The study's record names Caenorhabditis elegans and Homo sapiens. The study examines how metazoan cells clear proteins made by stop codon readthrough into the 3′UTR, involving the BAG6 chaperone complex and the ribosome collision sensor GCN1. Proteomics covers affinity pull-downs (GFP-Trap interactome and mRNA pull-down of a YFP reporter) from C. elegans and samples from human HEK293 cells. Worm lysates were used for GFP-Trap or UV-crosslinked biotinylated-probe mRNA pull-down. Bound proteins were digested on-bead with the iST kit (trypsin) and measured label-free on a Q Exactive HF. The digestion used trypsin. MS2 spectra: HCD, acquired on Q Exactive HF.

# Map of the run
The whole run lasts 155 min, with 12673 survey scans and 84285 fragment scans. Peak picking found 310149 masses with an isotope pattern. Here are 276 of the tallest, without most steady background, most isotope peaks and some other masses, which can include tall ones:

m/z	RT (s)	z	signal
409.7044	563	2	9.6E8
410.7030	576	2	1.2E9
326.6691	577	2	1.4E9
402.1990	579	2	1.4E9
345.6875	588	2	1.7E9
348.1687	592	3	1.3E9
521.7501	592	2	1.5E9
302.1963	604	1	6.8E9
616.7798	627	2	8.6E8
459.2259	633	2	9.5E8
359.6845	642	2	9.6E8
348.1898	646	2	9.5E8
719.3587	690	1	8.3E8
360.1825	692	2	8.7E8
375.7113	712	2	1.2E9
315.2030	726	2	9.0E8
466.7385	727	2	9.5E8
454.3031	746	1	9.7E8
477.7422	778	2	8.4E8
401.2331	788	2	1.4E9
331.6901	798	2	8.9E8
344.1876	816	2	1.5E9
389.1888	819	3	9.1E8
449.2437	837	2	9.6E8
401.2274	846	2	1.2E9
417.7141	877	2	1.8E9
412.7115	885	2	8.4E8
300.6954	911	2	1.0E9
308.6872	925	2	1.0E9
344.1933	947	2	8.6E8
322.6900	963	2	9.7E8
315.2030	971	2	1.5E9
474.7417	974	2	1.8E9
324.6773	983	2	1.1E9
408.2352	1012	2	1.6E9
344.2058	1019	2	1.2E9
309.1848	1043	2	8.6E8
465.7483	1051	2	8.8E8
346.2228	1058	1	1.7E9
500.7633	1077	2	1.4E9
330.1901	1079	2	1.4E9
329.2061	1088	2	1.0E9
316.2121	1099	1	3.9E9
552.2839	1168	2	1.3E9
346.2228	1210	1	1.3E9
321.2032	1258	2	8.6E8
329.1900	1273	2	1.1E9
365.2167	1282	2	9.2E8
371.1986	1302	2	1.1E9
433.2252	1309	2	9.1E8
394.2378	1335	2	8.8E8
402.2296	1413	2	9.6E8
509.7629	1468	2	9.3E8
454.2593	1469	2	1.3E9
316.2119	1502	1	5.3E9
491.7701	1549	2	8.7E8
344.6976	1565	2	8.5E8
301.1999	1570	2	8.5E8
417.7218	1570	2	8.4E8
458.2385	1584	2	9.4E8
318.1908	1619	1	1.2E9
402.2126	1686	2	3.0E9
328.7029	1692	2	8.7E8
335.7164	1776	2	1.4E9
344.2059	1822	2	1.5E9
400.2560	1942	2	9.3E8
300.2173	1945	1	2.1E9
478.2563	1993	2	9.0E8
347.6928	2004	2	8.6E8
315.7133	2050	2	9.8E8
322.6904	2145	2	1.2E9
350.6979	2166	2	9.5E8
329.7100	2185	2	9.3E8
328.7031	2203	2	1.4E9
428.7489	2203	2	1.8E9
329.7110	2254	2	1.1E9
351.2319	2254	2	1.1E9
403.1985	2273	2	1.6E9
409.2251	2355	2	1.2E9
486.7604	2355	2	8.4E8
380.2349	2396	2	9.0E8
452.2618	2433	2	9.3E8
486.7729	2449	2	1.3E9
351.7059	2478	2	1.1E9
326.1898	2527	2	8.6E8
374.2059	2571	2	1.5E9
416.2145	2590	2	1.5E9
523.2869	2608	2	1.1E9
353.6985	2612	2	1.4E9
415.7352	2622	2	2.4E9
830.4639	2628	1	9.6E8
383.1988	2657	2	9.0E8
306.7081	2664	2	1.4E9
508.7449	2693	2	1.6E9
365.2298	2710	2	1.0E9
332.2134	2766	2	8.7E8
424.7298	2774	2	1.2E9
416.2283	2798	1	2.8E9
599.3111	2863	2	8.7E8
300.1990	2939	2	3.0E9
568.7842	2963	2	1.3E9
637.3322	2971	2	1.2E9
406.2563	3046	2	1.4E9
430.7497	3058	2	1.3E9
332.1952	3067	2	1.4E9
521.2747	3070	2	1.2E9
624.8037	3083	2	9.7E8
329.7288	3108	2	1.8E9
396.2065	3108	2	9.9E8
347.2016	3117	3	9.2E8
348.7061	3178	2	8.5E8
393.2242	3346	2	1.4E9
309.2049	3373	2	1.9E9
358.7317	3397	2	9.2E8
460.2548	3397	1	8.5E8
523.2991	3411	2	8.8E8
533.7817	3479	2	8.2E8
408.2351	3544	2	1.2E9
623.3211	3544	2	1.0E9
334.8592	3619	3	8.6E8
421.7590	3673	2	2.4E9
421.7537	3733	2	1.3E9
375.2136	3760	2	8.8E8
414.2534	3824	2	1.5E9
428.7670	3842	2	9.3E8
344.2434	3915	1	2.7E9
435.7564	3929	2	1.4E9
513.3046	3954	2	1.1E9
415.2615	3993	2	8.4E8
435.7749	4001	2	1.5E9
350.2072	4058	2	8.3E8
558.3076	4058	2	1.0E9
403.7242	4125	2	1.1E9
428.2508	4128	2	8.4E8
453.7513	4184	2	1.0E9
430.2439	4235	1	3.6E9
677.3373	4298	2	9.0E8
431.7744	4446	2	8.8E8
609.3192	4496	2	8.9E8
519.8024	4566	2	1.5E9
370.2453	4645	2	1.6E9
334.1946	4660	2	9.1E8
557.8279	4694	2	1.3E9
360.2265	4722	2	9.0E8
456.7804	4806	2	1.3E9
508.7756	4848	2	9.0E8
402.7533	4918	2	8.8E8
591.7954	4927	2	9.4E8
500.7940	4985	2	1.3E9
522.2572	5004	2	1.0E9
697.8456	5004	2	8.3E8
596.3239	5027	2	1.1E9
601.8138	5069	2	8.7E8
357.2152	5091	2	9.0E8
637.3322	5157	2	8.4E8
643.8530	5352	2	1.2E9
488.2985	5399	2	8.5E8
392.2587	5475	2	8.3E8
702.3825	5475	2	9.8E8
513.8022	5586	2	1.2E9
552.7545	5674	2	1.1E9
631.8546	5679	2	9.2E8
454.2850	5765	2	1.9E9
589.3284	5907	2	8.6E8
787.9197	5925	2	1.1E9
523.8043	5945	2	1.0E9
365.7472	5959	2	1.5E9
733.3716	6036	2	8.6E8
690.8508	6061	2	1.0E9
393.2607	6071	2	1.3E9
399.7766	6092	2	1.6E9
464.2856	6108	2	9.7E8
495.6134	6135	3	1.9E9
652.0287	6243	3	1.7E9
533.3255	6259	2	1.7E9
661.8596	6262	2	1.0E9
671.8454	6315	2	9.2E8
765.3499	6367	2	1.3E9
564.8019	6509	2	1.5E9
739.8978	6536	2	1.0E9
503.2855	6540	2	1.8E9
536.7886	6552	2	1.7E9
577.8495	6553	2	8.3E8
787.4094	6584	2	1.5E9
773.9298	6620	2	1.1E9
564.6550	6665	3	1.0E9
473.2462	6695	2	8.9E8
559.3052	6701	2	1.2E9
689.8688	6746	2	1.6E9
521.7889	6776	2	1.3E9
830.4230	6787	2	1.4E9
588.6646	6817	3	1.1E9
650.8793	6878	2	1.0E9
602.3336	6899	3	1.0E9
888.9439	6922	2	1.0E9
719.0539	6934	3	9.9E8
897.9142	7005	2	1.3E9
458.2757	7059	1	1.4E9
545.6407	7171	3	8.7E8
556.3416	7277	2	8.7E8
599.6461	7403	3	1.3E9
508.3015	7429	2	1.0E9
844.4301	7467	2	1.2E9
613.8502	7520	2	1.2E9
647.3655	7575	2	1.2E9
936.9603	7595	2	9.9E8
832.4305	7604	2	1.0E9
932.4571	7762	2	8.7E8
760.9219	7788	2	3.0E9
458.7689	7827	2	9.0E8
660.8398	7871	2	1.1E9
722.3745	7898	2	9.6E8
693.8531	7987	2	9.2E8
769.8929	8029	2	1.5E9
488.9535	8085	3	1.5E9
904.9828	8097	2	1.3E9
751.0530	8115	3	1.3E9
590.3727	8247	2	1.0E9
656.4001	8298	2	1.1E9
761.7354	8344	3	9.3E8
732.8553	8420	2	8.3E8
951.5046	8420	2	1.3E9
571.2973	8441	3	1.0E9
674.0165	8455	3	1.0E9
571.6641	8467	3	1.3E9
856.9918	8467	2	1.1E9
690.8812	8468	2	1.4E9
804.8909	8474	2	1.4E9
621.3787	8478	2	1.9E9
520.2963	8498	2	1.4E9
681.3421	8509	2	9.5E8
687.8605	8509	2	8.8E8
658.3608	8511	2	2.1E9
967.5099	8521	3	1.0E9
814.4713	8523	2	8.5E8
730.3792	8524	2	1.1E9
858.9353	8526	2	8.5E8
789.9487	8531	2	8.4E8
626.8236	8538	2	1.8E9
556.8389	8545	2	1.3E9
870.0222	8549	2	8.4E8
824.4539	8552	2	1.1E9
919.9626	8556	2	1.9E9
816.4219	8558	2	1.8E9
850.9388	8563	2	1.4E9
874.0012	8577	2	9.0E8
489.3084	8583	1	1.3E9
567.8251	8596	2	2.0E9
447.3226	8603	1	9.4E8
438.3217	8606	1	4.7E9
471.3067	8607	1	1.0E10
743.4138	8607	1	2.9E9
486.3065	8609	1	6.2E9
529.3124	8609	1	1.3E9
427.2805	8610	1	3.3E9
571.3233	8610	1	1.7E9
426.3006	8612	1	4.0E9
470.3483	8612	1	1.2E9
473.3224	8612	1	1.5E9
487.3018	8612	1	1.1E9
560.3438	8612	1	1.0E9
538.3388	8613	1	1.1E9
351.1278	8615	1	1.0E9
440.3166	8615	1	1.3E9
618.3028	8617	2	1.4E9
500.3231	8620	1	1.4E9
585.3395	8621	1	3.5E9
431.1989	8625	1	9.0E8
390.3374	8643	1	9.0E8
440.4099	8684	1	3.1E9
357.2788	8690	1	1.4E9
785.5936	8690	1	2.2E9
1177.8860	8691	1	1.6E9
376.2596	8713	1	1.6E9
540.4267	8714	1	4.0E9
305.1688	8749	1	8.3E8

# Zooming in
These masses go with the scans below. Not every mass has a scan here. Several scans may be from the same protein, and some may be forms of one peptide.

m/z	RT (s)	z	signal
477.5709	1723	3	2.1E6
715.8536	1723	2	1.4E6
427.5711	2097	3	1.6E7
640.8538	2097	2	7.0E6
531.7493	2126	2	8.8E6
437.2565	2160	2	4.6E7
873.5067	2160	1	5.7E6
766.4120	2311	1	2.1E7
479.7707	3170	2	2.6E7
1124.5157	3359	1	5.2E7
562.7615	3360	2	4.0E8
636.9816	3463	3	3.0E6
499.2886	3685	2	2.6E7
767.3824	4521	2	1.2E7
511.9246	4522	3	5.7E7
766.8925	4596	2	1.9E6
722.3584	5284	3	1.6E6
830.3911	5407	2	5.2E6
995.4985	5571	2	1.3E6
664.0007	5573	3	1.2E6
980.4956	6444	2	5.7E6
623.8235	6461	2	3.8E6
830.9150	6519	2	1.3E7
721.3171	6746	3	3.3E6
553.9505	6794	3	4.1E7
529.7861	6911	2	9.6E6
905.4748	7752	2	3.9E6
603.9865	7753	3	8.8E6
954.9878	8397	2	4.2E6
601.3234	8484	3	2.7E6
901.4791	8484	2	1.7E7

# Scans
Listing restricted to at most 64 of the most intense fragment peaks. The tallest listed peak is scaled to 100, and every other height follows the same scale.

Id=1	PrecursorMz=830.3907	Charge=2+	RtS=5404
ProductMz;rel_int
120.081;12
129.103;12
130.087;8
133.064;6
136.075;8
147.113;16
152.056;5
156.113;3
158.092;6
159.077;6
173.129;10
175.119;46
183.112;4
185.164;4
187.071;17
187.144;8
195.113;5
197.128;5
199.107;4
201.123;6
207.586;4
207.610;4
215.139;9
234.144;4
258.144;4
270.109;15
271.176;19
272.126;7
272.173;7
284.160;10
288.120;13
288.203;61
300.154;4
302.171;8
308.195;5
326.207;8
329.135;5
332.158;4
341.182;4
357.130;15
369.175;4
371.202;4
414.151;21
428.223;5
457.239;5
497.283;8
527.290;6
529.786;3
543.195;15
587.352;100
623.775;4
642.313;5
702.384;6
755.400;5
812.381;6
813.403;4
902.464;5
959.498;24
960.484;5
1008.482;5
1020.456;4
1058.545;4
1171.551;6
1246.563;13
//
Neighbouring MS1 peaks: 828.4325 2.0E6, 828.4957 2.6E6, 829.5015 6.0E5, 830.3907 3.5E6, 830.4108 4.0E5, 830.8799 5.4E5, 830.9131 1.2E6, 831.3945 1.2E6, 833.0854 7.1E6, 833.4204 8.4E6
Top candidate: none found

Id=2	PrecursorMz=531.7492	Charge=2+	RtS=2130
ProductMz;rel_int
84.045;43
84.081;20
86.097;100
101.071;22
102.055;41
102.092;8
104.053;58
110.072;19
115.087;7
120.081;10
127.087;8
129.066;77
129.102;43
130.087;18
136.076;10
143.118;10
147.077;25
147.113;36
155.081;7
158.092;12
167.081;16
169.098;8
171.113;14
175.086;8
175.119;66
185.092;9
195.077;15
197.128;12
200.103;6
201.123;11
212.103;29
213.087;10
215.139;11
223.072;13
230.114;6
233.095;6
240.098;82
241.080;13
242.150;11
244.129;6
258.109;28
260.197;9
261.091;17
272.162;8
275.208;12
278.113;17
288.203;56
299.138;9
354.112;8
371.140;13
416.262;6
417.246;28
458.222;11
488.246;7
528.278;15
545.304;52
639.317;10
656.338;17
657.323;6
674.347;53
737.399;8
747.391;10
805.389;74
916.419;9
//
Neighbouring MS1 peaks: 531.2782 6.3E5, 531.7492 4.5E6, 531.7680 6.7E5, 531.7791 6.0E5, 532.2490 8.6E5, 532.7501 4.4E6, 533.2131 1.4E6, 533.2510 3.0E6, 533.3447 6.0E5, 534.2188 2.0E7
Top candidate: EQMEQELR [99%]
Assignments:
m/z 84.045: immonium E-H2O
m/z 86.097: immonium L/I
m/z 101.071: immonium Q
m/z 102.055: a1
m/z 104.053: immonium M
m/z 158.092: y1-NH3
m/z 175.119: y1
m/z 230.114: a2
m/z 233.095: internal-ME-CO
m/z 240.098: b2-H2O
m/z 241.080: b2-NH3
m/z 258.109: b2
m/z 261.091: internal-ME
m/z 288.203: y2
m/z 371.140: b3-H2O
m/z 417.246: y3
m/z 458.222: y7-H2O^2
m/z 528.278: y4-NH3
m/z 545.304: y4
m/z 656.338: y5-H2O
m/z 657.323: y5-NH3
m/z 674.347: y5
m/z 805.389: y6
m/z 916.419: y7-NH3

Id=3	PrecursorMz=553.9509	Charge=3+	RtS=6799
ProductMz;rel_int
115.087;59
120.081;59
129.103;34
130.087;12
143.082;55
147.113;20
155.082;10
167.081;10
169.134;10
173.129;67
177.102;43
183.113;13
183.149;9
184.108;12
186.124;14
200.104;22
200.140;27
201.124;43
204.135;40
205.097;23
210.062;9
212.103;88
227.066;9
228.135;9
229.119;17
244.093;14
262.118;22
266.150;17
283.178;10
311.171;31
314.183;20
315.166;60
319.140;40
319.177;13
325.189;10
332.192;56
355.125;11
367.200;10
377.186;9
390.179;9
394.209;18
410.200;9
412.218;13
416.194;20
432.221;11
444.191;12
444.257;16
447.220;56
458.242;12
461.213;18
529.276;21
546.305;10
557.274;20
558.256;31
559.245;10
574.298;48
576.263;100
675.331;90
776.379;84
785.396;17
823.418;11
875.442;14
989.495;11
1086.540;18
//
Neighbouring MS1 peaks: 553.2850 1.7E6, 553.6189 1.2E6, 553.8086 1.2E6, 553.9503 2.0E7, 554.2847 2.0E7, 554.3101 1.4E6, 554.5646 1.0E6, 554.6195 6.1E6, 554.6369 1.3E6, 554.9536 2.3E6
Top candidate: AAGFNLPNVTVEDQGK [99%]
Assignments:
m/z 115.087: a2
m/z 120.081: immonium F
m/z 129.103: y1-H2O
m/z 130.087: y1-NH3
m/z 143.082: b2
m/z 147.113: y1
m/z 173.129: internal-VT-CO
m/z 177.102: internal-GF-CO
m/z 183.113: internal-VT-H2O
m/z 184.108: internal-PN-CO
m/z 186.124: y2-H2O
m/z 200.104: b3
m/z 200.140: internal-NL-CO
m/z 201.124: internal-VT
m/z 204.135: y2
m/z 205.097: internal-GF
m/z 212.103: internal-PN
m/z 228.135: internal-NL
m/z 229.119: internal-VE
m/z 244.093: internal-DQ
m/z 262.118: internal-FN
m/z 311.171: internal-PNV
m/z 314.183: y3-H2O
m/z 315.166: y3-NH3
m/z 319.140: internal-GFN
m/z 325.189: internal-NLP
m/z 332.192: y3
m/z 390.179: internal-AGFN
m/z 412.218: internal-PNVT
m/z 444.191: b5-NH3
m/z 447.220: y4
m/z 461.213: b5
m/z 546.305: a6
m/z 557.274: b6-NH3
m/z 558.256: y5-H2O
m/z 574.298: b6
m/z 576.263: y5
m/z 675.331: y6
m/z 776.379: y7
m/z 785.396: b8
m/z 875.442: y8
m/z 989.495: y9
m/z 1086.540: y10

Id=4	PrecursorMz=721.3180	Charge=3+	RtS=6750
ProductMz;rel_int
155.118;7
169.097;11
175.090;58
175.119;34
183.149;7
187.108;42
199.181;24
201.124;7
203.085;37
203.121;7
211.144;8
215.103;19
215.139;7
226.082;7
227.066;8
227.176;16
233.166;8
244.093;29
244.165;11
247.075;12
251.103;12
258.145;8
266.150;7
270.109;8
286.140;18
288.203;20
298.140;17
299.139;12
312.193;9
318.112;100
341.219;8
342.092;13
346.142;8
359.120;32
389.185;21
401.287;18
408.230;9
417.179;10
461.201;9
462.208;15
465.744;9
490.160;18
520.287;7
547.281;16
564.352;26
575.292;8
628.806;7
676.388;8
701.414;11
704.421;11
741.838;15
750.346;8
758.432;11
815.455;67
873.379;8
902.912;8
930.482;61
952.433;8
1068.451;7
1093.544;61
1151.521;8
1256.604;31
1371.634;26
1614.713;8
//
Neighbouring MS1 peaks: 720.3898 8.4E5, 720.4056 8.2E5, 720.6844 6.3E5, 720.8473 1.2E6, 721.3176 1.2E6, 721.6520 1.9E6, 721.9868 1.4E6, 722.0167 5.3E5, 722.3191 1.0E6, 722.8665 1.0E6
Top candidate: MADVMDQDYYDGGHYIIR [99%]
Assignments:
m/z 175.090: a2
m/z 175.119: y1
m/z 187.108: internal-DV-CO
m/z 199.181: internal-II-CO
m/z 203.085: b2
m/z 215.103: internal-DV
m/z 227.176: internal-II
m/z 244.093: internal-DQ
m/z 247.075: internal-MD
m/z 286.140: internal-ADV
m/z 288.203: y2
m/z 318.112: b3
m/z 346.142: internal-DVM
m/z 359.120: internal-DQD
m/z 389.185: a4
m/z 401.287: y3
m/z 408.230: y7^2
m/z 417.179: b4
m/z 465.744: y8^2
m/z 490.160: internal-MDQD
m/z 547.281: y9^2
m/z 564.352: y4
m/z 628.806: y10^2
m/z 701.414: y5
m/z 741.838: y12-NH3^2
m/z 750.346: y12^2
m/z 758.432: y6
m/z 815.455: y7
m/z 873.379: y14^2
m/z 930.482: y8
m/z 1093.544: y9
m/z 1256.604: y10
m/z 1371.634: y11
m/z 1614.713: y13

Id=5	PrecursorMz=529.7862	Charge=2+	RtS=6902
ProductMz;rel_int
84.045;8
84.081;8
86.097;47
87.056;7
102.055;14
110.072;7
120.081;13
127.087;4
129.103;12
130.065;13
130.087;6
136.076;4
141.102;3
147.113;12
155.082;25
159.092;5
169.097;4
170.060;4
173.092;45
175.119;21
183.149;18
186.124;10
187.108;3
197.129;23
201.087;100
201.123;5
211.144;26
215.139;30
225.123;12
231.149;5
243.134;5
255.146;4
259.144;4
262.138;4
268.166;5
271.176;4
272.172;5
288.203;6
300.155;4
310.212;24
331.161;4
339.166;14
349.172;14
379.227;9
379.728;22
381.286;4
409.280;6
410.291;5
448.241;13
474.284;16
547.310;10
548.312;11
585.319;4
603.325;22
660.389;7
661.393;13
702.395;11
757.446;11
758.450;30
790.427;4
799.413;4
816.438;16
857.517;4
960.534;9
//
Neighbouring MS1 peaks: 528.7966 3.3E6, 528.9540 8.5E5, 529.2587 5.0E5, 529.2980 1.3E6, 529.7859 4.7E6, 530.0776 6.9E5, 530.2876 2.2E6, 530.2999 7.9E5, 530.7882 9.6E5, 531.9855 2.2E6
Top candidate: ELNVEWLR [99%]
Assignments:
m/z 84.045: immonium E-H2O
m/z 86.097: immonium L/I
m/z 87.056: immonium N
m/z 102.055: a1
m/z 159.092: immonium W
m/z 175.119: y1
m/z 215.139: a2
m/z 225.123: b2-H2O
m/z 243.134: b2
m/z 271.176: y2-NH3
m/z 288.203: y2
m/z 339.166: b3-H2O
m/z 474.284: y3
m/z 585.319: y4-H2O
m/z 603.325: y4
m/z 702.395: y5
m/z 799.413: y6-NH3
m/z 816.438: y6

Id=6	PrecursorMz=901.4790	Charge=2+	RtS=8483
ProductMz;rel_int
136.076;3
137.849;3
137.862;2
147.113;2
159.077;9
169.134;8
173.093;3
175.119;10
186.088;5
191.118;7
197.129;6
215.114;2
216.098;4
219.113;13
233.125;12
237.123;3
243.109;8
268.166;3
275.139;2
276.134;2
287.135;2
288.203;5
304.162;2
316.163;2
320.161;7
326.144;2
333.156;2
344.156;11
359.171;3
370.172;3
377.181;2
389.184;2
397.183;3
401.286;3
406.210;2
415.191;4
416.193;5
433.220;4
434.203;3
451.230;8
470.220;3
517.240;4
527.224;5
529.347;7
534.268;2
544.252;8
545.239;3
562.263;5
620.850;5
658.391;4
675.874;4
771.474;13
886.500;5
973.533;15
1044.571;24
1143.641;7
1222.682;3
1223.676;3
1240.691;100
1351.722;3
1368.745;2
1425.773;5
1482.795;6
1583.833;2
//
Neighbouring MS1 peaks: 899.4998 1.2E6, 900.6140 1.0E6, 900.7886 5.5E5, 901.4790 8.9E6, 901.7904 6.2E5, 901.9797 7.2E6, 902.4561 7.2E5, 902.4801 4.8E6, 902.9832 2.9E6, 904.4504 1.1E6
Top candidate: FATGGQPVASDIEQLIR [99%]
Assignments:
m/z 159.077: internal-TG
m/z 169.134: internal-PV-CO
m/z 173.093: internal-AT
m/z 175.119: y1
m/z 186.088: internal-GQ
m/z 191.118: a2
m/z 197.129: internal-PV
m/z 216.098: internal-TGG
m/z 219.113: b2
m/z 243.109: internal-GGQ
m/z 268.166: internal-PVA
m/z 287.135: internal-ATGG
m/z 288.203: y2
m/z 320.161: b3
m/z 344.156: internal-TGGQ
m/z 359.171: b4-H2O
m/z 377.181: b4
m/z 401.286: y3
m/z 406.210: a5
m/z 416.193: b5-H2O
m/z 434.203: b5
m/z 529.347: y4
m/z 534.268: a6
m/z 544.252: b6-H2O
m/z 545.239: b6-NH3
m/z 562.263: b6
m/z 620.850: y11^2
m/z 658.391: y5
m/z 675.874: y12-H2O^2
m/z 771.474: y6
m/z 886.500: y7
m/z 973.533: y8
m/z 1044.571: y9
m/z 1143.641: y10
m/z 1222.682: y11-H2O
m/z 1223.676: y11-NH3
m/z 1240.691: y11
m/z 1351.722: y12-NH3
m/z 1368.745: y12
m/z 1425.773: y13
m/z 1482.795: y14
m/z 1583.833: y15

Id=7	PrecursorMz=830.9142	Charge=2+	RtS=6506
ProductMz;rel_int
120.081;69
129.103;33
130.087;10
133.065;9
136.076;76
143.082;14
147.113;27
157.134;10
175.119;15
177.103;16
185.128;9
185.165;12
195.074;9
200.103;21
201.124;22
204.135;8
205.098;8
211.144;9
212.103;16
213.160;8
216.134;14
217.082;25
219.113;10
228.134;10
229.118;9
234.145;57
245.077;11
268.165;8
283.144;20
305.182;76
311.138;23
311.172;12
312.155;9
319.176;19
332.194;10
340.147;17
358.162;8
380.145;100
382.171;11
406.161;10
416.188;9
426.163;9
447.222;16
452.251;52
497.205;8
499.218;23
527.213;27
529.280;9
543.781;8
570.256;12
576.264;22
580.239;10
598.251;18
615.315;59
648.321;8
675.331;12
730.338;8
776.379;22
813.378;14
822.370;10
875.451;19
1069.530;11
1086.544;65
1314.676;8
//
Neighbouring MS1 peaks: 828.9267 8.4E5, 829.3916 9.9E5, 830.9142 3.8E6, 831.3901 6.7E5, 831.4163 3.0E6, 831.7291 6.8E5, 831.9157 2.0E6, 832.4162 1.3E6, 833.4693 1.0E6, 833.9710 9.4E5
Against scan 3, the neutral mass is about 0.98 Da heavier. Recurring here: that scan's y2, y3, y4, y5, y6, y7, y8 and y10.
Top candidate: AAGFN[+0.9840]LPNVTVEDQGK [98%]
Assignments:
m/z 120.081: immonium F
m/z 129.103: y1-H2O
m/z 130.087: y1-NH3
m/z 143.082: b2
m/z 147.113: y1
m/z 200.103: b3
m/z 204.135: y2
m/z 311.172: internal-PNV
m/z 332.194: y3
m/z 447.222: y4
m/z 543.781: y10^2
m/z 576.264: y5
m/z 675.331: y6
m/z 776.379: y7
m/z 875.451: y8
m/z 1086.544: y10

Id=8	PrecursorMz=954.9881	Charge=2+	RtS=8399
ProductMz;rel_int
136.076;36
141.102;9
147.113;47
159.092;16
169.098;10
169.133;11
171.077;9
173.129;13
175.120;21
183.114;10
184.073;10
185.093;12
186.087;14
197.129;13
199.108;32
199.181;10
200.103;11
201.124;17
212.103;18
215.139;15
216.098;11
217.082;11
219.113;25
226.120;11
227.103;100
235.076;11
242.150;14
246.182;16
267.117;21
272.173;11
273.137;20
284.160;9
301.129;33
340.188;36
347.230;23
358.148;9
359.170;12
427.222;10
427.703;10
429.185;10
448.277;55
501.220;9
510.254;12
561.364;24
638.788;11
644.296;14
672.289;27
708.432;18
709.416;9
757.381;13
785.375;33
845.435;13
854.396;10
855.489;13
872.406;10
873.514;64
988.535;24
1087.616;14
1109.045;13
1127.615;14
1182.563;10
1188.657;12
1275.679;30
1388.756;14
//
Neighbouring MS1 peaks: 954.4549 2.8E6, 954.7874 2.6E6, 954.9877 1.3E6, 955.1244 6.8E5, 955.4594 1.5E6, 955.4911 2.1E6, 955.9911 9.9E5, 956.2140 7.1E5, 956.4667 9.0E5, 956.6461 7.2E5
Top candidate: YMPEISTVDPSQLTSIK [99%]
Assignments:
m/z 136.076: immonium Y
m/z 147.113: y1
m/z 267.117: a2
m/z 340.188: internal-PEI
m/z 347.230: y3
m/z 427.222: internal-PEIS
m/z 448.277: y4
m/z 561.364: y5
m/z 855.489: y8-H2O
m/z 873.514: y8
m/z 988.535: y9
m/z 1087.616: y10
m/z 1188.657: y11
m/z 1275.679: y12
m/z 1388.756: y13

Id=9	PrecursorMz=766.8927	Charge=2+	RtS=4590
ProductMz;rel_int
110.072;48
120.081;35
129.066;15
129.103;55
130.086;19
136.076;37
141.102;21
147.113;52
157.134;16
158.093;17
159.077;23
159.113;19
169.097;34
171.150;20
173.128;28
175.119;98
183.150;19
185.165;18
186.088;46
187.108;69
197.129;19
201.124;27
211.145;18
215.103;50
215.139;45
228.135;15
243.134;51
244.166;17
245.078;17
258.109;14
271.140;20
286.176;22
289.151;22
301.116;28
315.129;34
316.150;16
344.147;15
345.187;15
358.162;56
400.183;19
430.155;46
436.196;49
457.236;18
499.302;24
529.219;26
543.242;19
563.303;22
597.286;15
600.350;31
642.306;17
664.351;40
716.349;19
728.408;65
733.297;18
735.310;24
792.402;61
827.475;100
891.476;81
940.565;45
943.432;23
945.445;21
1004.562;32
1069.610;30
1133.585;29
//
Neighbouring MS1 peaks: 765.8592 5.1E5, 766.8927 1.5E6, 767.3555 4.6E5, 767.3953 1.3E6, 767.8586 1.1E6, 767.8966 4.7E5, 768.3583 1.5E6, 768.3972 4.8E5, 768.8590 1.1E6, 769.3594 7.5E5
Top candidate: VDGQEIVQTGAIM[+15.9949]R [99%]
Assignments:
m/z 158.093: y1-NH3
m/z 175.119: y1
m/z 187.108: a2
m/z 215.103: b2
m/z 301.116: internal-DGQ
m/z 315.129: internal-GQE
m/z 400.183: b4
m/z 430.155: internal-DGQE
m/z 499.302: y5-CH4SO
m/z 529.219: b5
m/z 563.303: y5
m/z 600.350: y6-CH4SO
m/z 642.306: b6
m/z 664.351: y6
m/z 728.408: y7-CH4SO
m/z 792.402: y7
m/z 827.475: y8-CH4SO
m/z 891.476: y8
m/z 940.565: y9-CH4SO
m/z 1004.562: y9
m/z 1133.585: y10

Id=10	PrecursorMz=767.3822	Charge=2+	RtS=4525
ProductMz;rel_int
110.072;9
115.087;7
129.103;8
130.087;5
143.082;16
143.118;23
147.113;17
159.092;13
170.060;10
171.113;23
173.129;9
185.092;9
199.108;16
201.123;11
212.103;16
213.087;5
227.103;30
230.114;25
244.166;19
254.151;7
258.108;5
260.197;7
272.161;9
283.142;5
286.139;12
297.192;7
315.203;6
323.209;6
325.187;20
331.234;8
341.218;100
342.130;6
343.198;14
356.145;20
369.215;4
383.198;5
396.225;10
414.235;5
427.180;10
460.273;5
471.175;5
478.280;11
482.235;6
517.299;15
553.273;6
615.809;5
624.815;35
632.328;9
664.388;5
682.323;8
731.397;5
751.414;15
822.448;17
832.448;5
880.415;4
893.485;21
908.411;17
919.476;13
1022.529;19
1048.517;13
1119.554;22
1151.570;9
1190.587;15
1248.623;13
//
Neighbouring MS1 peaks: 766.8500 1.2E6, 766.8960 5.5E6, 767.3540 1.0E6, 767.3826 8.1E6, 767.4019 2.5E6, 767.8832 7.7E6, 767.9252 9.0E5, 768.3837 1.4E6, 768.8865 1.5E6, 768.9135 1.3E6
Top candidate: GLDPEEAASSVHPPK [99%]
Assignments:
m/z 110.072: immonium H
m/z 115.087: internal-AA-CO
m/z 129.103: y1-H2O
m/z 130.087: y1-NH3
m/z 143.082: internal-AA
m/z 143.118: a2
m/z 147.113: y1
m/z 171.113: b2
m/z 185.092: internal-DP-CO
m/z 199.108: internal-PE-CO
m/z 212.103: internal-AAS-H2O
m/z 213.087: internal-DP
m/z 227.103: internal-PE
m/z 230.114: internal-AAS
m/z 244.166: y2
m/z 286.139: b3
m/z 323.209: y3-H2O
m/z 341.218: y3
m/z 342.130: internal-DPE
m/z 356.145: internal-PEE
m/z 427.180: internal-PEEA
m/z 471.175: internal-DPEE
m/z 478.280: y4
m/z 615.809: y12-H2O^2
m/z 624.815: y12^2
m/z 682.323: y13^2
m/z 751.414: y7
m/z 822.448: y8
m/z 893.485: y9
m/z 1022.529: y10
m/z 1151.570: y11
m/z 1248.623: y12

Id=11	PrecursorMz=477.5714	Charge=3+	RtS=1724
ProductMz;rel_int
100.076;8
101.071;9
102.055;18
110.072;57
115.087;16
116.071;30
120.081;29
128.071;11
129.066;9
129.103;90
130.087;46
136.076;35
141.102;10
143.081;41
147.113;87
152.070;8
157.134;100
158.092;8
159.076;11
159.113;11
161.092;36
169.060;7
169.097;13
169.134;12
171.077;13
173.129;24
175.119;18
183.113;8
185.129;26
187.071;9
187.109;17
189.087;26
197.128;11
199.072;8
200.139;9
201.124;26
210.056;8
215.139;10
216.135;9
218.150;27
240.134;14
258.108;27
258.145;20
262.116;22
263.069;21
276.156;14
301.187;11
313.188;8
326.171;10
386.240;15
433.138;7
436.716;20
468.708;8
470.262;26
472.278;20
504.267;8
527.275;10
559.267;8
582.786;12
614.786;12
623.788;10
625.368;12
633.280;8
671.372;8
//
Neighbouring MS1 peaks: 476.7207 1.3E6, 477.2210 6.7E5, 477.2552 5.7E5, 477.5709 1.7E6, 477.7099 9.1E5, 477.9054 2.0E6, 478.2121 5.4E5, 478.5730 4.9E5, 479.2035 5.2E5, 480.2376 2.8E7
Top candidate: ALESGTHEQLM[+15.9949]AK [90%]
Assignments:
m/z 101.071: immonium Q
m/z 102.055: immonium E
m/z 110.072: immonium H
m/z 129.103: y1-H2O
m/z 130.087: y1-NH3
m/z 147.113: y1
m/z 157.134: a2
m/z 185.129: b2
m/z 200.139: y2-H2O
m/z 201.124: y2-NH3
m/z 218.150: y2
m/z 301.187: y3-CH4SO
m/z 436.716: y7^2
m/z 468.708: b9-NH3^2
m/z 559.267: b6
m/z 614.786: y11-H2O^2
m/z 623.788: y11^2
m/z 671.372: y6-CH4SO

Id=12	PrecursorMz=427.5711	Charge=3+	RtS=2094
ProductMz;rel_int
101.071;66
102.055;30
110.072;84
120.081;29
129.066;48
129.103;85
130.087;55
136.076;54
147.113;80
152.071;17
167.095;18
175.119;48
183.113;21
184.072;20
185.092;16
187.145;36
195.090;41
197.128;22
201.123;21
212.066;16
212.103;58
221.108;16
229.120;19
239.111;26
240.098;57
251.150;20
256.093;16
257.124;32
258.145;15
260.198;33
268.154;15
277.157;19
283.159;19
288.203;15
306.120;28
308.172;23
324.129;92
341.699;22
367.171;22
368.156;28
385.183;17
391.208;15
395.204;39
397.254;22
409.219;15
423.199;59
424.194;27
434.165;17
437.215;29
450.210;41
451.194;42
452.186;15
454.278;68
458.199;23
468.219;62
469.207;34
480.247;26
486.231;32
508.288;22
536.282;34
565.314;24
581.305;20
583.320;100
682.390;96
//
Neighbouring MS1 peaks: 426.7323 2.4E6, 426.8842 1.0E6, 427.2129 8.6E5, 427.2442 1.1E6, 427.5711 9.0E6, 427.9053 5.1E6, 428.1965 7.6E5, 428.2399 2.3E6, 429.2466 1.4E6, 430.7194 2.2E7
Top candidate: QQQTIVEGHIK [99%]
Assignments:
m/z 101.071: a1
m/z 102.055: immonium E
m/z 110.072: immonium H
m/z 129.103: y1-H2O
m/z 130.087: y1-NH3
m/z 147.113: y1
m/z 201.123: internal-VE-CO
m/z 229.120: internal-VE
m/z 239.111: b2-H2O
m/z 240.098: b2-NH3
m/z 251.150: internal-HI
m/z 257.124: b2
m/z 260.198: y2
m/z 283.159: y5-H2O^2
m/z 306.120: internal-EGH-H2O
m/z 308.172: internal-GHI
m/z 324.129: internal-EGH
m/z 341.699: y6^2
m/z 367.171: b3-H2O
m/z 368.156: b3-NH3
m/z 385.183: b3
m/z 397.254: y3
m/z 423.199: internal-VEGH
m/z 437.215: internal-EGHI
m/z 454.278: y4
m/z 468.219: b4-H2O
m/z 469.207: b4-NH3
m/z 486.231: b4
m/z 565.314: y5-H2O
m/z 581.305: b5-H2O
m/z 583.320: y5
m/z 682.390: y6

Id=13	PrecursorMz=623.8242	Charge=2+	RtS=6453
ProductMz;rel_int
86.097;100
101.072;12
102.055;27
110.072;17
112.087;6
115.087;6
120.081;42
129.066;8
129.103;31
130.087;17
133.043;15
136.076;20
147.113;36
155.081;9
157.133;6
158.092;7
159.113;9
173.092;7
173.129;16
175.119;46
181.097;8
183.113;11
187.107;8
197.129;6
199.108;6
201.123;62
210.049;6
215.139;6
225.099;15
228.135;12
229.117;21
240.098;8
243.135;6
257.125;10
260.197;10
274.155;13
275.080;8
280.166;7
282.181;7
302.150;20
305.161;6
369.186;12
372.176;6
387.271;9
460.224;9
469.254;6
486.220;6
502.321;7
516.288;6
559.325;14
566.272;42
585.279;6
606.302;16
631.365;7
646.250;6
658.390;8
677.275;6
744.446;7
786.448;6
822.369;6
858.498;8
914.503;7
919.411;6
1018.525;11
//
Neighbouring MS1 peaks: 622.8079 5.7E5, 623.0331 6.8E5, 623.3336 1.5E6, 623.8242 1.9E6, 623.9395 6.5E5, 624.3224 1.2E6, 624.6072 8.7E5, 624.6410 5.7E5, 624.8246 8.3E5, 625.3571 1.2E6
Top candidate: VEC[+57.0215]NLEEILK [99%]
Assignments:
m/z 86.097: immonium L/I
m/z 102.055: immonium E
m/z 129.103: y1-H2O
m/z 130.087: y1-NH3
m/z 133.043: immonium C(cam)
m/z 147.113: y1
m/z 201.123: a2
m/z 229.117: b2
m/z 260.197: y2
m/z 372.176: internal-LEE
m/z 486.220: internal-NLEE
m/z 502.321: y4
m/z 631.365: y5
m/z 744.446: y6
m/z 858.498: y7
m/z 1018.525: y8

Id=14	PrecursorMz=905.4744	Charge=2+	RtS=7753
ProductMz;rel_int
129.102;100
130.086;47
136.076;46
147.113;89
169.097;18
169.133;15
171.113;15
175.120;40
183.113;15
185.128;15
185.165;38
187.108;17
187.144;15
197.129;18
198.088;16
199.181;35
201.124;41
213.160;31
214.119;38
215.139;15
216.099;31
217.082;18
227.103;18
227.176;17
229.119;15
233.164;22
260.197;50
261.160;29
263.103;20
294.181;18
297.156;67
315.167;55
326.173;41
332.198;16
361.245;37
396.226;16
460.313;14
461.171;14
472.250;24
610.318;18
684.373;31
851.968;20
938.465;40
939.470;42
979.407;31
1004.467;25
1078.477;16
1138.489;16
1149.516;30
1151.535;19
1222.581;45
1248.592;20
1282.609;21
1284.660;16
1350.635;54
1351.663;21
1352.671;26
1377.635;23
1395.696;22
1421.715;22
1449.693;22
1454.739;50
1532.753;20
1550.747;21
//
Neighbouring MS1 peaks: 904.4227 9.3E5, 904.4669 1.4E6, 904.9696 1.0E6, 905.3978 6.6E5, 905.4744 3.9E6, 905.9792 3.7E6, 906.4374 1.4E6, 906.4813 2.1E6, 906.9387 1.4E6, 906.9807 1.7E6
Top candidate: IVDDFREEFAQVTLK [99%]
Assignments:
m/z 129.102: y1-H2O
m/z 130.086: y1-NH3
m/z 147.113: y1
m/z 185.165: a2
m/z 213.160: b2
m/z 260.197: y2
m/z 361.245: y3
m/z 460.313: y4
m/z 684.373: y11^2
m/z 1004.467: b8
m/z 1151.535: b9
m/z 1222.581: b10
m/z 1350.635: b11
m/z 1421.715: a12
m/z 1449.693: b12
m/z 1532.753: b13-H2O
m/z 1550.747: b13

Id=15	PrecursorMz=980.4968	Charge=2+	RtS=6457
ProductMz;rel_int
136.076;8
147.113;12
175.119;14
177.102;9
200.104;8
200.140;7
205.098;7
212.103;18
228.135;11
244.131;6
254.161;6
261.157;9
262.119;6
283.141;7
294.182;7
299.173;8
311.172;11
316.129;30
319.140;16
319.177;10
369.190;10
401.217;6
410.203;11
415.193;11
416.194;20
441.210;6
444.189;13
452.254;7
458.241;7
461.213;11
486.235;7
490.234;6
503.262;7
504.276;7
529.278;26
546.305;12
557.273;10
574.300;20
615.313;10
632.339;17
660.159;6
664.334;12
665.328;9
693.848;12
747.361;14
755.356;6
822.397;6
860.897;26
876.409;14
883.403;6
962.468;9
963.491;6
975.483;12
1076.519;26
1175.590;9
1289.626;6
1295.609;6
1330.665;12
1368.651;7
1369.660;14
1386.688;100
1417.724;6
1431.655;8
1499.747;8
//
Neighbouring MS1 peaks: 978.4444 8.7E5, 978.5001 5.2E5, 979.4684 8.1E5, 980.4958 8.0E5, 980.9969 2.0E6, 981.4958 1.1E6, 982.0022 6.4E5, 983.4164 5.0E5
Relative to scan 3, this peptide measures about 300.15 Da heavier. The peaks in common include that scan's b3, b5, b6 and y1. Moved by the same mass: that scan's y2 to 504.276 (y4 here), y3 to 632.339 (y5 here), y4 to 747.361 (y6 here), y5 to 876.409 (y7 here), y6 to 975.483 (y8 here).
Top candidate: AAGFNLPNVTVEDQGK[+58.0055]NK [75%]
Assignments:
m/z 147.113: y1
m/z 177.102: internal-GF-CO
m/z 200.104: b3
m/z 200.140: internal-NL-CO
m/z 205.098: internal-GF
m/z 212.103: internal-PN
m/z 228.135: internal-NL
m/z 244.131: y2-NH3
m/z 261.157: y2
m/z 262.119: internal-FN
m/z 311.172: internal-PNV
m/z 319.140: internal-GFN
m/z 444.189: b5-NH3
m/z 461.213: b5
m/z 486.235: internal-QGK[+58.0055]N
m/z 504.276: y4
m/z 546.305: a6
m/z 557.273: b6-NH3
m/z 574.300: b6
m/z 615.313: y5-NH3
m/z 632.339: y5
m/z 693.848: y12^2
m/z 747.361: y6
m/z 876.409: y7
m/z 975.483: y8
m/z 1076.519: y9
m/z 1175.590: y10
m/z 1289.626: y11
m/z 1369.660: y12-NH3
m/z 1386.688: y12
m/z 1499.747: y13

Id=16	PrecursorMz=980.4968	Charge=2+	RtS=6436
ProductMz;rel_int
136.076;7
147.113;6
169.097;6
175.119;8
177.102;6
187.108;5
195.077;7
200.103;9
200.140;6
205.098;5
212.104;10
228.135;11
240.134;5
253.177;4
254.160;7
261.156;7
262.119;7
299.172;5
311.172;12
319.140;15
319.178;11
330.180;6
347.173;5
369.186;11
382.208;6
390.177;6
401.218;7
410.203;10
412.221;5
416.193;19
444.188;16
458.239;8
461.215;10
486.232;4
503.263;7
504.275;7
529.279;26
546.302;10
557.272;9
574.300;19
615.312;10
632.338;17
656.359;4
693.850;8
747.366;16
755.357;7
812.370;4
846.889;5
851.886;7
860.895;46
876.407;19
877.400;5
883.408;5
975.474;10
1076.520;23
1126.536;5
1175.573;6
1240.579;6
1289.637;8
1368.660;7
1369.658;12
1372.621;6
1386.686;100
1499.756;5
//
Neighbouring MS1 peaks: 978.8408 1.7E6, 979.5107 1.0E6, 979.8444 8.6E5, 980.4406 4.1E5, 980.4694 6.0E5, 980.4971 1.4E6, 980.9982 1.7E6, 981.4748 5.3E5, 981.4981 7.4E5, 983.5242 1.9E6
Compared with scan 3, this peptide measures about 300.15 Da heavier. Recurring here: scan 3's b3, b5, b6 and y1. Moved by the same mass: that scan's y2 to 504.275 (y4 here), y3 to 632.338 (y5 here), y4 to 747.366 (y6 here), y5 to 876.407 (y7 here), y6 to 975.474 (y8 here).
Top candidate: AAGFNLPNVTVEDQGK[+58.0055]NK [75%]
Assignments:
m/z 147.113: y1
m/z 177.102: internal-GF-CO
m/z 200.103: b3
m/z 200.140: internal-NL-CO
m/z 205.098: internal-GF
m/z 212.104: internal-PN
m/z 228.135: internal-NL
m/z 261.156: y2
m/z 262.119: internal-FN
m/z 311.172: internal-PNV
m/z 319.140: internal-GFN
m/z 319.178: a4
m/z 347.173: b4
m/z 390.177: internal-AGFN
m/z 412.221: internal-PNVT
m/z 444.188: b5-NH3
m/z 461.215: b5
m/z 486.232: internal-QGK[+58.0055]N
m/z 504.275: y4
m/z 546.302: a6
m/z 557.272: b6-NH3
m/z 574.300: b6
m/z 615.312: y5-NH3
m/z 632.338: y5
m/z 693.850: y12^2
m/z 747.366: y6
m/z 876.407: y7
m/z 975.474: y8
m/z 1076.520: y9
m/z 1289.637: y11
m/z 1369.658: y12-NH3
m/z 1386.686: y12

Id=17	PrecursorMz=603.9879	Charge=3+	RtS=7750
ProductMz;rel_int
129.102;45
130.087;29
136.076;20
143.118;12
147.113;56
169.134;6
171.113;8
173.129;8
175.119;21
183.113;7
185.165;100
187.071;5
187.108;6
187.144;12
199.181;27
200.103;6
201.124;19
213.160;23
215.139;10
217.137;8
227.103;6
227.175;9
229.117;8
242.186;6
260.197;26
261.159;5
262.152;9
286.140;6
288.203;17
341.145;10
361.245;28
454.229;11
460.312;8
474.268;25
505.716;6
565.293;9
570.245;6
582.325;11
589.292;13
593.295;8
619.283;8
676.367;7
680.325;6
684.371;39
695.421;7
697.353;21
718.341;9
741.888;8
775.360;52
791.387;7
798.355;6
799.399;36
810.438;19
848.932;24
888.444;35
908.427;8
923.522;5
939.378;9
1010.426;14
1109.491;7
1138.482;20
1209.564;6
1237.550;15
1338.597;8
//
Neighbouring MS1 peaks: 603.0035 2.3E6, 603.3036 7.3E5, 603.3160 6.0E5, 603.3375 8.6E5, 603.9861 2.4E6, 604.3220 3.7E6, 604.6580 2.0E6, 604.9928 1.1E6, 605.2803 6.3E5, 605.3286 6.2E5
Same neutral mass as scan 14, at another charge and at about the same time. Recurring here: that scan's b2, y1, y2, y3, y4 and y11^2.
Top candidate: IVDDFREEFAQVTLK [99%]
Assignments:
m/z 129.102: y1-H2O
m/z 130.087: y1-NH3
m/z 147.113: y1
m/z 185.165: a2
m/z 213.160: b2
m/z 242.186: y2-H2O
m/z 260.197: y2
m/z 361.245: y3
m/z 460.312: y4
m/z 684.371: y11^2
m/z 741.888: y12^2
m/z 799.399: y13^2
m/z 848.932: y14^2

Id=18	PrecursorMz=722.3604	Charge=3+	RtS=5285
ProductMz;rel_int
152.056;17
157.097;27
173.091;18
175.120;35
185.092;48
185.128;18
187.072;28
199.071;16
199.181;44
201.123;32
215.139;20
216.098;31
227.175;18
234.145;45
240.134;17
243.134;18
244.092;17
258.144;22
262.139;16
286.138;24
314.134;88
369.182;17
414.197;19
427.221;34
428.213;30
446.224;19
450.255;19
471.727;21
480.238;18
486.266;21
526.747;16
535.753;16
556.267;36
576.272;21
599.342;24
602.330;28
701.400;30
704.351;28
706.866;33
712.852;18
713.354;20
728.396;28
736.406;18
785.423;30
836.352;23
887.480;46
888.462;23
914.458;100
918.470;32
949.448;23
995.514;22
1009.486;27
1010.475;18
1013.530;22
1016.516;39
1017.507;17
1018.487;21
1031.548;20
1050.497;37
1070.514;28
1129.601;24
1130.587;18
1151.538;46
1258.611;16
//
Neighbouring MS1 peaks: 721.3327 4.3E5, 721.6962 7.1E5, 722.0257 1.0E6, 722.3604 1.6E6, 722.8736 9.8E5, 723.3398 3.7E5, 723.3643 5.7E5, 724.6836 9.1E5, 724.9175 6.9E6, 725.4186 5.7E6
Top candidate: RISELEGEVTTLQ[+0.9840]REC[+57.0215]DK at M+1 [55%]
Assignments:
m/z 262.139: y2
m/z 286.138: internal-GEV
m/z 486.266: b4
m/z 576.272: y9^2
m/z 599.342: b5
m/z 728.396: b6
m/z 785.423: b7
m/z 836.352: y6
m/z 914.458: b8
m/z 949.448: y7
m/z 995.514: b9-H2O
m/z 1009.486: b17^2
m/z 1013.530: b9
m/z 1050.497: y8
m/z 1151.538: y9

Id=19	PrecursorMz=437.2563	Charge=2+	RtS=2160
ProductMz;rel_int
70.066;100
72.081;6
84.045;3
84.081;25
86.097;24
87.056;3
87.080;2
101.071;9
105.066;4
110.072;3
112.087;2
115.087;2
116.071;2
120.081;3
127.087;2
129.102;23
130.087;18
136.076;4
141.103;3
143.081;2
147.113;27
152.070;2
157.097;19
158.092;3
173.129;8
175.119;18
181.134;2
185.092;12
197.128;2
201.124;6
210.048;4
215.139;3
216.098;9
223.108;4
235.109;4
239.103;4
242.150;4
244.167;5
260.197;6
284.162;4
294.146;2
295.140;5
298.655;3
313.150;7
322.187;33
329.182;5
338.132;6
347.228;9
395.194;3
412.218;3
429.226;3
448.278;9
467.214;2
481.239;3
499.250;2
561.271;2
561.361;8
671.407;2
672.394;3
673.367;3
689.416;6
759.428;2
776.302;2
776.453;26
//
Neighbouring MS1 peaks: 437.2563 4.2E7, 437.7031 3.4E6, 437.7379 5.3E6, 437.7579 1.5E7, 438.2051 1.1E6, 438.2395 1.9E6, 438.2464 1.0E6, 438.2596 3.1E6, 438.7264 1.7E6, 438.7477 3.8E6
Relative to scan 8, this peptide measures about 1035.46 Da lighter. The peaks in common include scan 8's y1, y3, y4 and y5.
Top candidate: PSQLTSIK [99%]
Assignments:
m/z 70.066: immonium P
m/z 84.045: immonium Q-NH3
m/z 84.081: immonium K-NH3
m/z 86.097: immonium L/I
m/z 101.071: immonium Q
m/z 129.102: y1-H2O
m/z 130.087: y1-NH3
m/z 147.113: y1
m/z 157.097: a2
m/z 173.129: internal-SI-CO
m/z 185.092: b2
m/z 197.128: internal-LT-H2O
m/z 201.124: internal-SI
m/z 215.139: internal-LT
m/z 216.098: internal-SQ
m/z 242.150: internal-QL
m/z 260.197: y2
m/z 295.140: b3-H2O
m/z 313.150: b3
m/z 329.182: internal-SQL
m/z 347.228: y3
m/z 448.278: y4
m/z 561.361: y5
m/z 671.407: y6-H2O
m/z 672.394: y6-NH3
m/z 689.416: y6
m/z 759.428: y7-NH3
m/z 776.453: y7

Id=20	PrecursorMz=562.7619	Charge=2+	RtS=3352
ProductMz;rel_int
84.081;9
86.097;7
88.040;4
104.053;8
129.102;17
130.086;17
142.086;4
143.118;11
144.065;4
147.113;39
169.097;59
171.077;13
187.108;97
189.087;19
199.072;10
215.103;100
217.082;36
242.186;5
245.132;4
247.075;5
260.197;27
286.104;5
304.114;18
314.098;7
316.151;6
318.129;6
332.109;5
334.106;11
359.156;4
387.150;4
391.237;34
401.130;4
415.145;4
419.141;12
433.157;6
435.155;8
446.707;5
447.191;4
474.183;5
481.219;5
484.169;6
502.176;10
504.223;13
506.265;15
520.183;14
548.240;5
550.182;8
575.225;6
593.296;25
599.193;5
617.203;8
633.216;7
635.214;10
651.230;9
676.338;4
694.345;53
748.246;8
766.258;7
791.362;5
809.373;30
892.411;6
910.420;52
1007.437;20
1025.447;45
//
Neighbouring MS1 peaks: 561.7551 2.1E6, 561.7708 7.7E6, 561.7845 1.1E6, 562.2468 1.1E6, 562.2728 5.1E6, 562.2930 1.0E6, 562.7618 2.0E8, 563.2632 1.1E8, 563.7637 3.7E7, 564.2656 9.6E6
Top candidate: VDTDTSDMLK [99%]
Assignments:
m/z 84.081: immonium K-NH3
m/z 86.097: immonium L/I
m/z 88.040: immonium D
m/z 104.053: immonium M
m/z 129.102: y1-H2O
m/z 130.086: y1-NH3
m/z 147.113: y1
m/z 171.077: internal-TS-H2O
m/z 187.108: a2
m/z 189.087: internal-TS
m/z 199.072: internal-DT-H2O
m/z 215.103: b2
m/z 217.082: internal-DT
m/z 242.186: y2-H2O
m/z 245.132: internal-ML
m/z 247.075: internal-DM
m/z 260.197: y2
m/z 286.104: internal-DTS-H2O
m/z 304.114: internal-DTS
m/z 314.098: internal-DTD-H2O
m/z 316.151: b3
m/z 318.129: internal-TDT
m/z 332.109: internal-DTD
m/z 334.106: internal-SDM
m/z 391.237: y3
m/z 419.141: internal-DTSD
m/z 433.157: internal-DTDT
m/z 435.155: internal-TSDM
m/z 446.707: y8-H2O^2
m/z 447.191: internal-SDML
m/z 504.223: y9-H2O^2
m/z 506.265: y4
m/z 593.296: y5
m/z 676.338: y6-H2O
m/z 694.345: y6
m/z 791.362: y7-H2O
m/z 809.373: y7
m/z 892.411: y8-H2O
m/z 910.420: y8
m/z 1007.437: y9-H2O
m/z 1025.447: y9

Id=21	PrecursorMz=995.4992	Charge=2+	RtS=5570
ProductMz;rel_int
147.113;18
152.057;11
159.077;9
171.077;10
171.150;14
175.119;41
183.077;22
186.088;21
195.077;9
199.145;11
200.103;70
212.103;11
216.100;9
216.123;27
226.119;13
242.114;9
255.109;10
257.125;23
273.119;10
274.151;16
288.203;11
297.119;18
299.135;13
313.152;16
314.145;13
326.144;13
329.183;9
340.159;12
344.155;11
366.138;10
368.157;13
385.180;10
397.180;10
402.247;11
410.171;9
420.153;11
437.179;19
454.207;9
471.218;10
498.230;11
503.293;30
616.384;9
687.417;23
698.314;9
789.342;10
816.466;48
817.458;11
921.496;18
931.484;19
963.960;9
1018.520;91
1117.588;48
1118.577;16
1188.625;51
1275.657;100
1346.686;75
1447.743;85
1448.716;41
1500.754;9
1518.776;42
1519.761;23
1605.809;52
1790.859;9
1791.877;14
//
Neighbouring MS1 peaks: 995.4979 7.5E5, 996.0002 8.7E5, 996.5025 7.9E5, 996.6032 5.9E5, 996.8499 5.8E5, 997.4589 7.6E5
Top candidate: AQGQSATASAVSDEALTNIR [99%]
Assignments:
m/z 159.077: internal-SA
m/z 175.119: y1
m/z 183.077: b2-NH3
m/z 186.088: internal-QG
m/z 200.103: b2
m/z 216.100: internal-QS
m/z 255.109: internal-GQS-H2O
m/z 257.125: b3
m/z 273.119: internal-GQS
m/z 288.203: y2
m/z 314.145: internal-QGQ
m/z 329.183: internal-LTN
m/z 344.155: internal-GQSA
m/z 368.157: b4-NH3
m/z 385.180: b4
m/z 402.247: y3
m/z 454.207: b5-H2O
m/z 503.293: y4
m/z 616.384: y5
m/z 687.417: y6
m/z 698.314: b8-NH3
m/z 816.466: y7
m/z 931.484: y8
m/z 1018.520: y9
m/z 1117.588: y10
m/z 1188.625: y11
m/z 1275.657: y12
m/z 1346.686: y13
m/z 1447.743: y14
m/z 1500.754: y15-H2O
m/z 1518.776: y15
m/z 1605.809: y16

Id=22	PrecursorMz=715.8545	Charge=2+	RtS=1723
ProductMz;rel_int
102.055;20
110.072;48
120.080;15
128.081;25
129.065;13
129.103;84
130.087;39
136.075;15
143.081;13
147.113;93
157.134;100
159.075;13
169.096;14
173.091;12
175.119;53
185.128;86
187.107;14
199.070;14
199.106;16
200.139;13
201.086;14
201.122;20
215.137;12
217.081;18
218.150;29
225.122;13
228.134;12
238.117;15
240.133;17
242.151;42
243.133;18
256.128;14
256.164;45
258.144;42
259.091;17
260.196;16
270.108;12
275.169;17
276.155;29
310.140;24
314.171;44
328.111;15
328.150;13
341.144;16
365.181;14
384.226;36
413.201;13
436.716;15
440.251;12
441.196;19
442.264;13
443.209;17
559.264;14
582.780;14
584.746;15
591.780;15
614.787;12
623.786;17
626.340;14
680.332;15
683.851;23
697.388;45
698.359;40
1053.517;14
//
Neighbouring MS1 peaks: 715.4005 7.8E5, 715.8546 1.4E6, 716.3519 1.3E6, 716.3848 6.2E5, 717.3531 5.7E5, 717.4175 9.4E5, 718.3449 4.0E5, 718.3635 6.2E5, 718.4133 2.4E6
The same neutral mass as scan 11, at another charge and at about the same time. Recurring here: scan 11's b2, b6, y1, y2, y7^2 and y11^2.
Top candidate: ALESGTHEQLM[+15.9949]AK [98%]
Assignments:
m/z 102.055: immonium E
m/z 110.072: immonium H
m/z 129.103: y1-H2O
m/z 130.087: y1-NH3
m/z 147.113: y1
m/z 157.134: a2
m/z 185.128: b2
m/z 200.139: y2-H2O
m/z 201.122: y2-NH3
m/z 218.150: y2
m/z 314.171: b3
m/z 365.181: y3
m/z 436.716: y7^2
m/z 559.264: b6
m/z 614.787: y11-H2O^2
m/z 623.786: y11^2
m/z 680.332: y12^2
m/z 683.851: precursor-CH4SO^2

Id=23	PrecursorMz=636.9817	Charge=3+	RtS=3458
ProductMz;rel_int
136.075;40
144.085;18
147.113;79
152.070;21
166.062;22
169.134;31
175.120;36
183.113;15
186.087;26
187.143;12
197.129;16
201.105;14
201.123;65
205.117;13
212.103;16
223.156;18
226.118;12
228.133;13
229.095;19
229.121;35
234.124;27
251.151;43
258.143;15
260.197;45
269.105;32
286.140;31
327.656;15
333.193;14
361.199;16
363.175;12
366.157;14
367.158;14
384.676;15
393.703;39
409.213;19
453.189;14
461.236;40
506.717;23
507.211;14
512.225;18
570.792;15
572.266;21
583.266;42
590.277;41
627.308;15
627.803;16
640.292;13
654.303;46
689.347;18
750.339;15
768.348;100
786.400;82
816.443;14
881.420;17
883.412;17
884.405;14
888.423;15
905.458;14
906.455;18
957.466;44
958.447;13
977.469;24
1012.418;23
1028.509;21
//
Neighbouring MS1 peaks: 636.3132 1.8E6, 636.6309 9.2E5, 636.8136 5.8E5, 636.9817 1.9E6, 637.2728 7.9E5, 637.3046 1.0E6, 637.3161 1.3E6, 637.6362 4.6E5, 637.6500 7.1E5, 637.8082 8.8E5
Top candidate: MHTAAAANLAGNPVEGQEK [99%]
Assignments:
m/z 147.113: y1
m/z 169.134: internal-PV-CO
m/z 186.087: internal-AN
m/z 197.129: internal-PV
m/z 212.103: internal-NP
m/z 228.133: internal-NL
m/z 258.143: y2-H2O
m/z 269.105: b2
m/z 286.140: internal-VEG
m/z 327.656: b7^2
m/z 384.676: b8^2
m/z 393.703: y7^2
m/z 461.236: y4
m/z 512.225: b5
m/z 572.266: y5-H2O
m/z 583.266: b6
m/z 590.277: y5
m/z 640.292: internal-PVEGQE
m/z 654.303: b7
m/z 689.347: y6
m/z 750.339: b8-H2O
m/z 768.348: b8
m/z 786.400: y7
m/z 881.420: b9
m/z 883.412: y8-NH3
m/z 957.466: y9
m/z 1028.509: y10

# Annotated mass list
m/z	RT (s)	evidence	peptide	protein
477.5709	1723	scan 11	ALESGTHEQLM[+15.9949]AK	haf-6
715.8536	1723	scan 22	ALESGTHEQLM[+15.9949]AK	haf-6
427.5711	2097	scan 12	QQQTIVEGHIK	egl-4
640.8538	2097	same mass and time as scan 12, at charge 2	QQQTIVEGHIK	egl-4
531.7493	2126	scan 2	EQMEQELR	tnt-2
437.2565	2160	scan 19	PSQLTSIK	rps-17
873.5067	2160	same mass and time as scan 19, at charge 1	PSQLTSIK	rps-17
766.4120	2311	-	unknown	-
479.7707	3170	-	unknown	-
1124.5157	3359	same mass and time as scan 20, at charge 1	VDTDTSDMLK	rps-17
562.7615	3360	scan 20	VDTDTSDMLK	rps-17
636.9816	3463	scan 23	MHTAAAANLAGNPVEGQEK	egg-6
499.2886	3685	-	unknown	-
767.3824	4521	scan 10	GLDPEEAASSVHPPK	tnt-2
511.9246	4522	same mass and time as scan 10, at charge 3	GLDPEEAASSVHPPK	tnt-2
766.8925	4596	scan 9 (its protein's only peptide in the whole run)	VDGQEIVQTGAIM[+15.9949]R	gst-10 (rests on one peptide)
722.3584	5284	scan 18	RISELEGEVTTLQ[+0.9840]REC[+57.0215]DK at M+1 (uncertain)	egl-4, if the peptide is right
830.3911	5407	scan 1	unknown	-
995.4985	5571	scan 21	AQGQSATASAVSDEALTNIR	haf-6
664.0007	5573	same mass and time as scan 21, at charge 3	AQGQSATASAVSDEALTNIR	haf-6
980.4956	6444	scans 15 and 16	AAGFNLPNVTVEDQGK[+58.0055]NK (uncertain)	rps-17, if the peptide is right
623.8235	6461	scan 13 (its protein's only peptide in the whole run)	VEC[+57.0215]NLEEILK	mrps-6 (rests on one peptide)
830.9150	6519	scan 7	AAGFN[+0.9840]LPNVTVEDQGK	rps-17
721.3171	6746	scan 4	MADVMDQDYYDGGHYIIR	egl-4
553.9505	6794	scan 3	AAGFNLPNVTVEDQGK	rps-17
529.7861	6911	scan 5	ELNVEWLR	haf-6
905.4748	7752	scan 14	IVDDFREEFAQVTLK	egl-4
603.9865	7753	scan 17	IVDDFREEFAQVTLK	egl-4
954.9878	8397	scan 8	YMPEISTVDPSQLTSIK	rps-17
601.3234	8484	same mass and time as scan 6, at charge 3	FATGGQPVASDIEQLIR	egg-6
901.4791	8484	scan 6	FATGGQPVASDIEQLIR	egg-6

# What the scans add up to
- Scans 2 and 10: 2 peptides of Troponin T (tnt-2, Q7Z072). These scans cover residues 103-110 and 292-306 of its 428 residues.
- Scans 3, 7, 8, 19 and 20: 4 peptides of Small ribosomal subunit protein eS17 (rps-17, O01692). These scans cover residues 84-126 of its 130 residues. Scans 15 and 16 may belong here too.
- Scans 4, 12, 14 and 17: 3 peptides of cGMP-dependent protein kinase egl-4 (egl-4, O76360). These scans cover residues 85-95, 331-348 and 453-467 of its 780 residues. Scan 18 may belong here too.
- Scans 5, 11, 21 and 22: 3 peptides of Mitochondrial potassium channel ATP-binding subunit (haf-6, Q9BL17). These scans cover residues 276-295, 493-500 and 640-652 of its 668 residues.
- Scans 6 and 23: 2 peptides of Leucine-rich repeat-containing protein egg-6 (egg-6, P90920). These scans cover residues 591-607 and 660-678 of its 961 residues.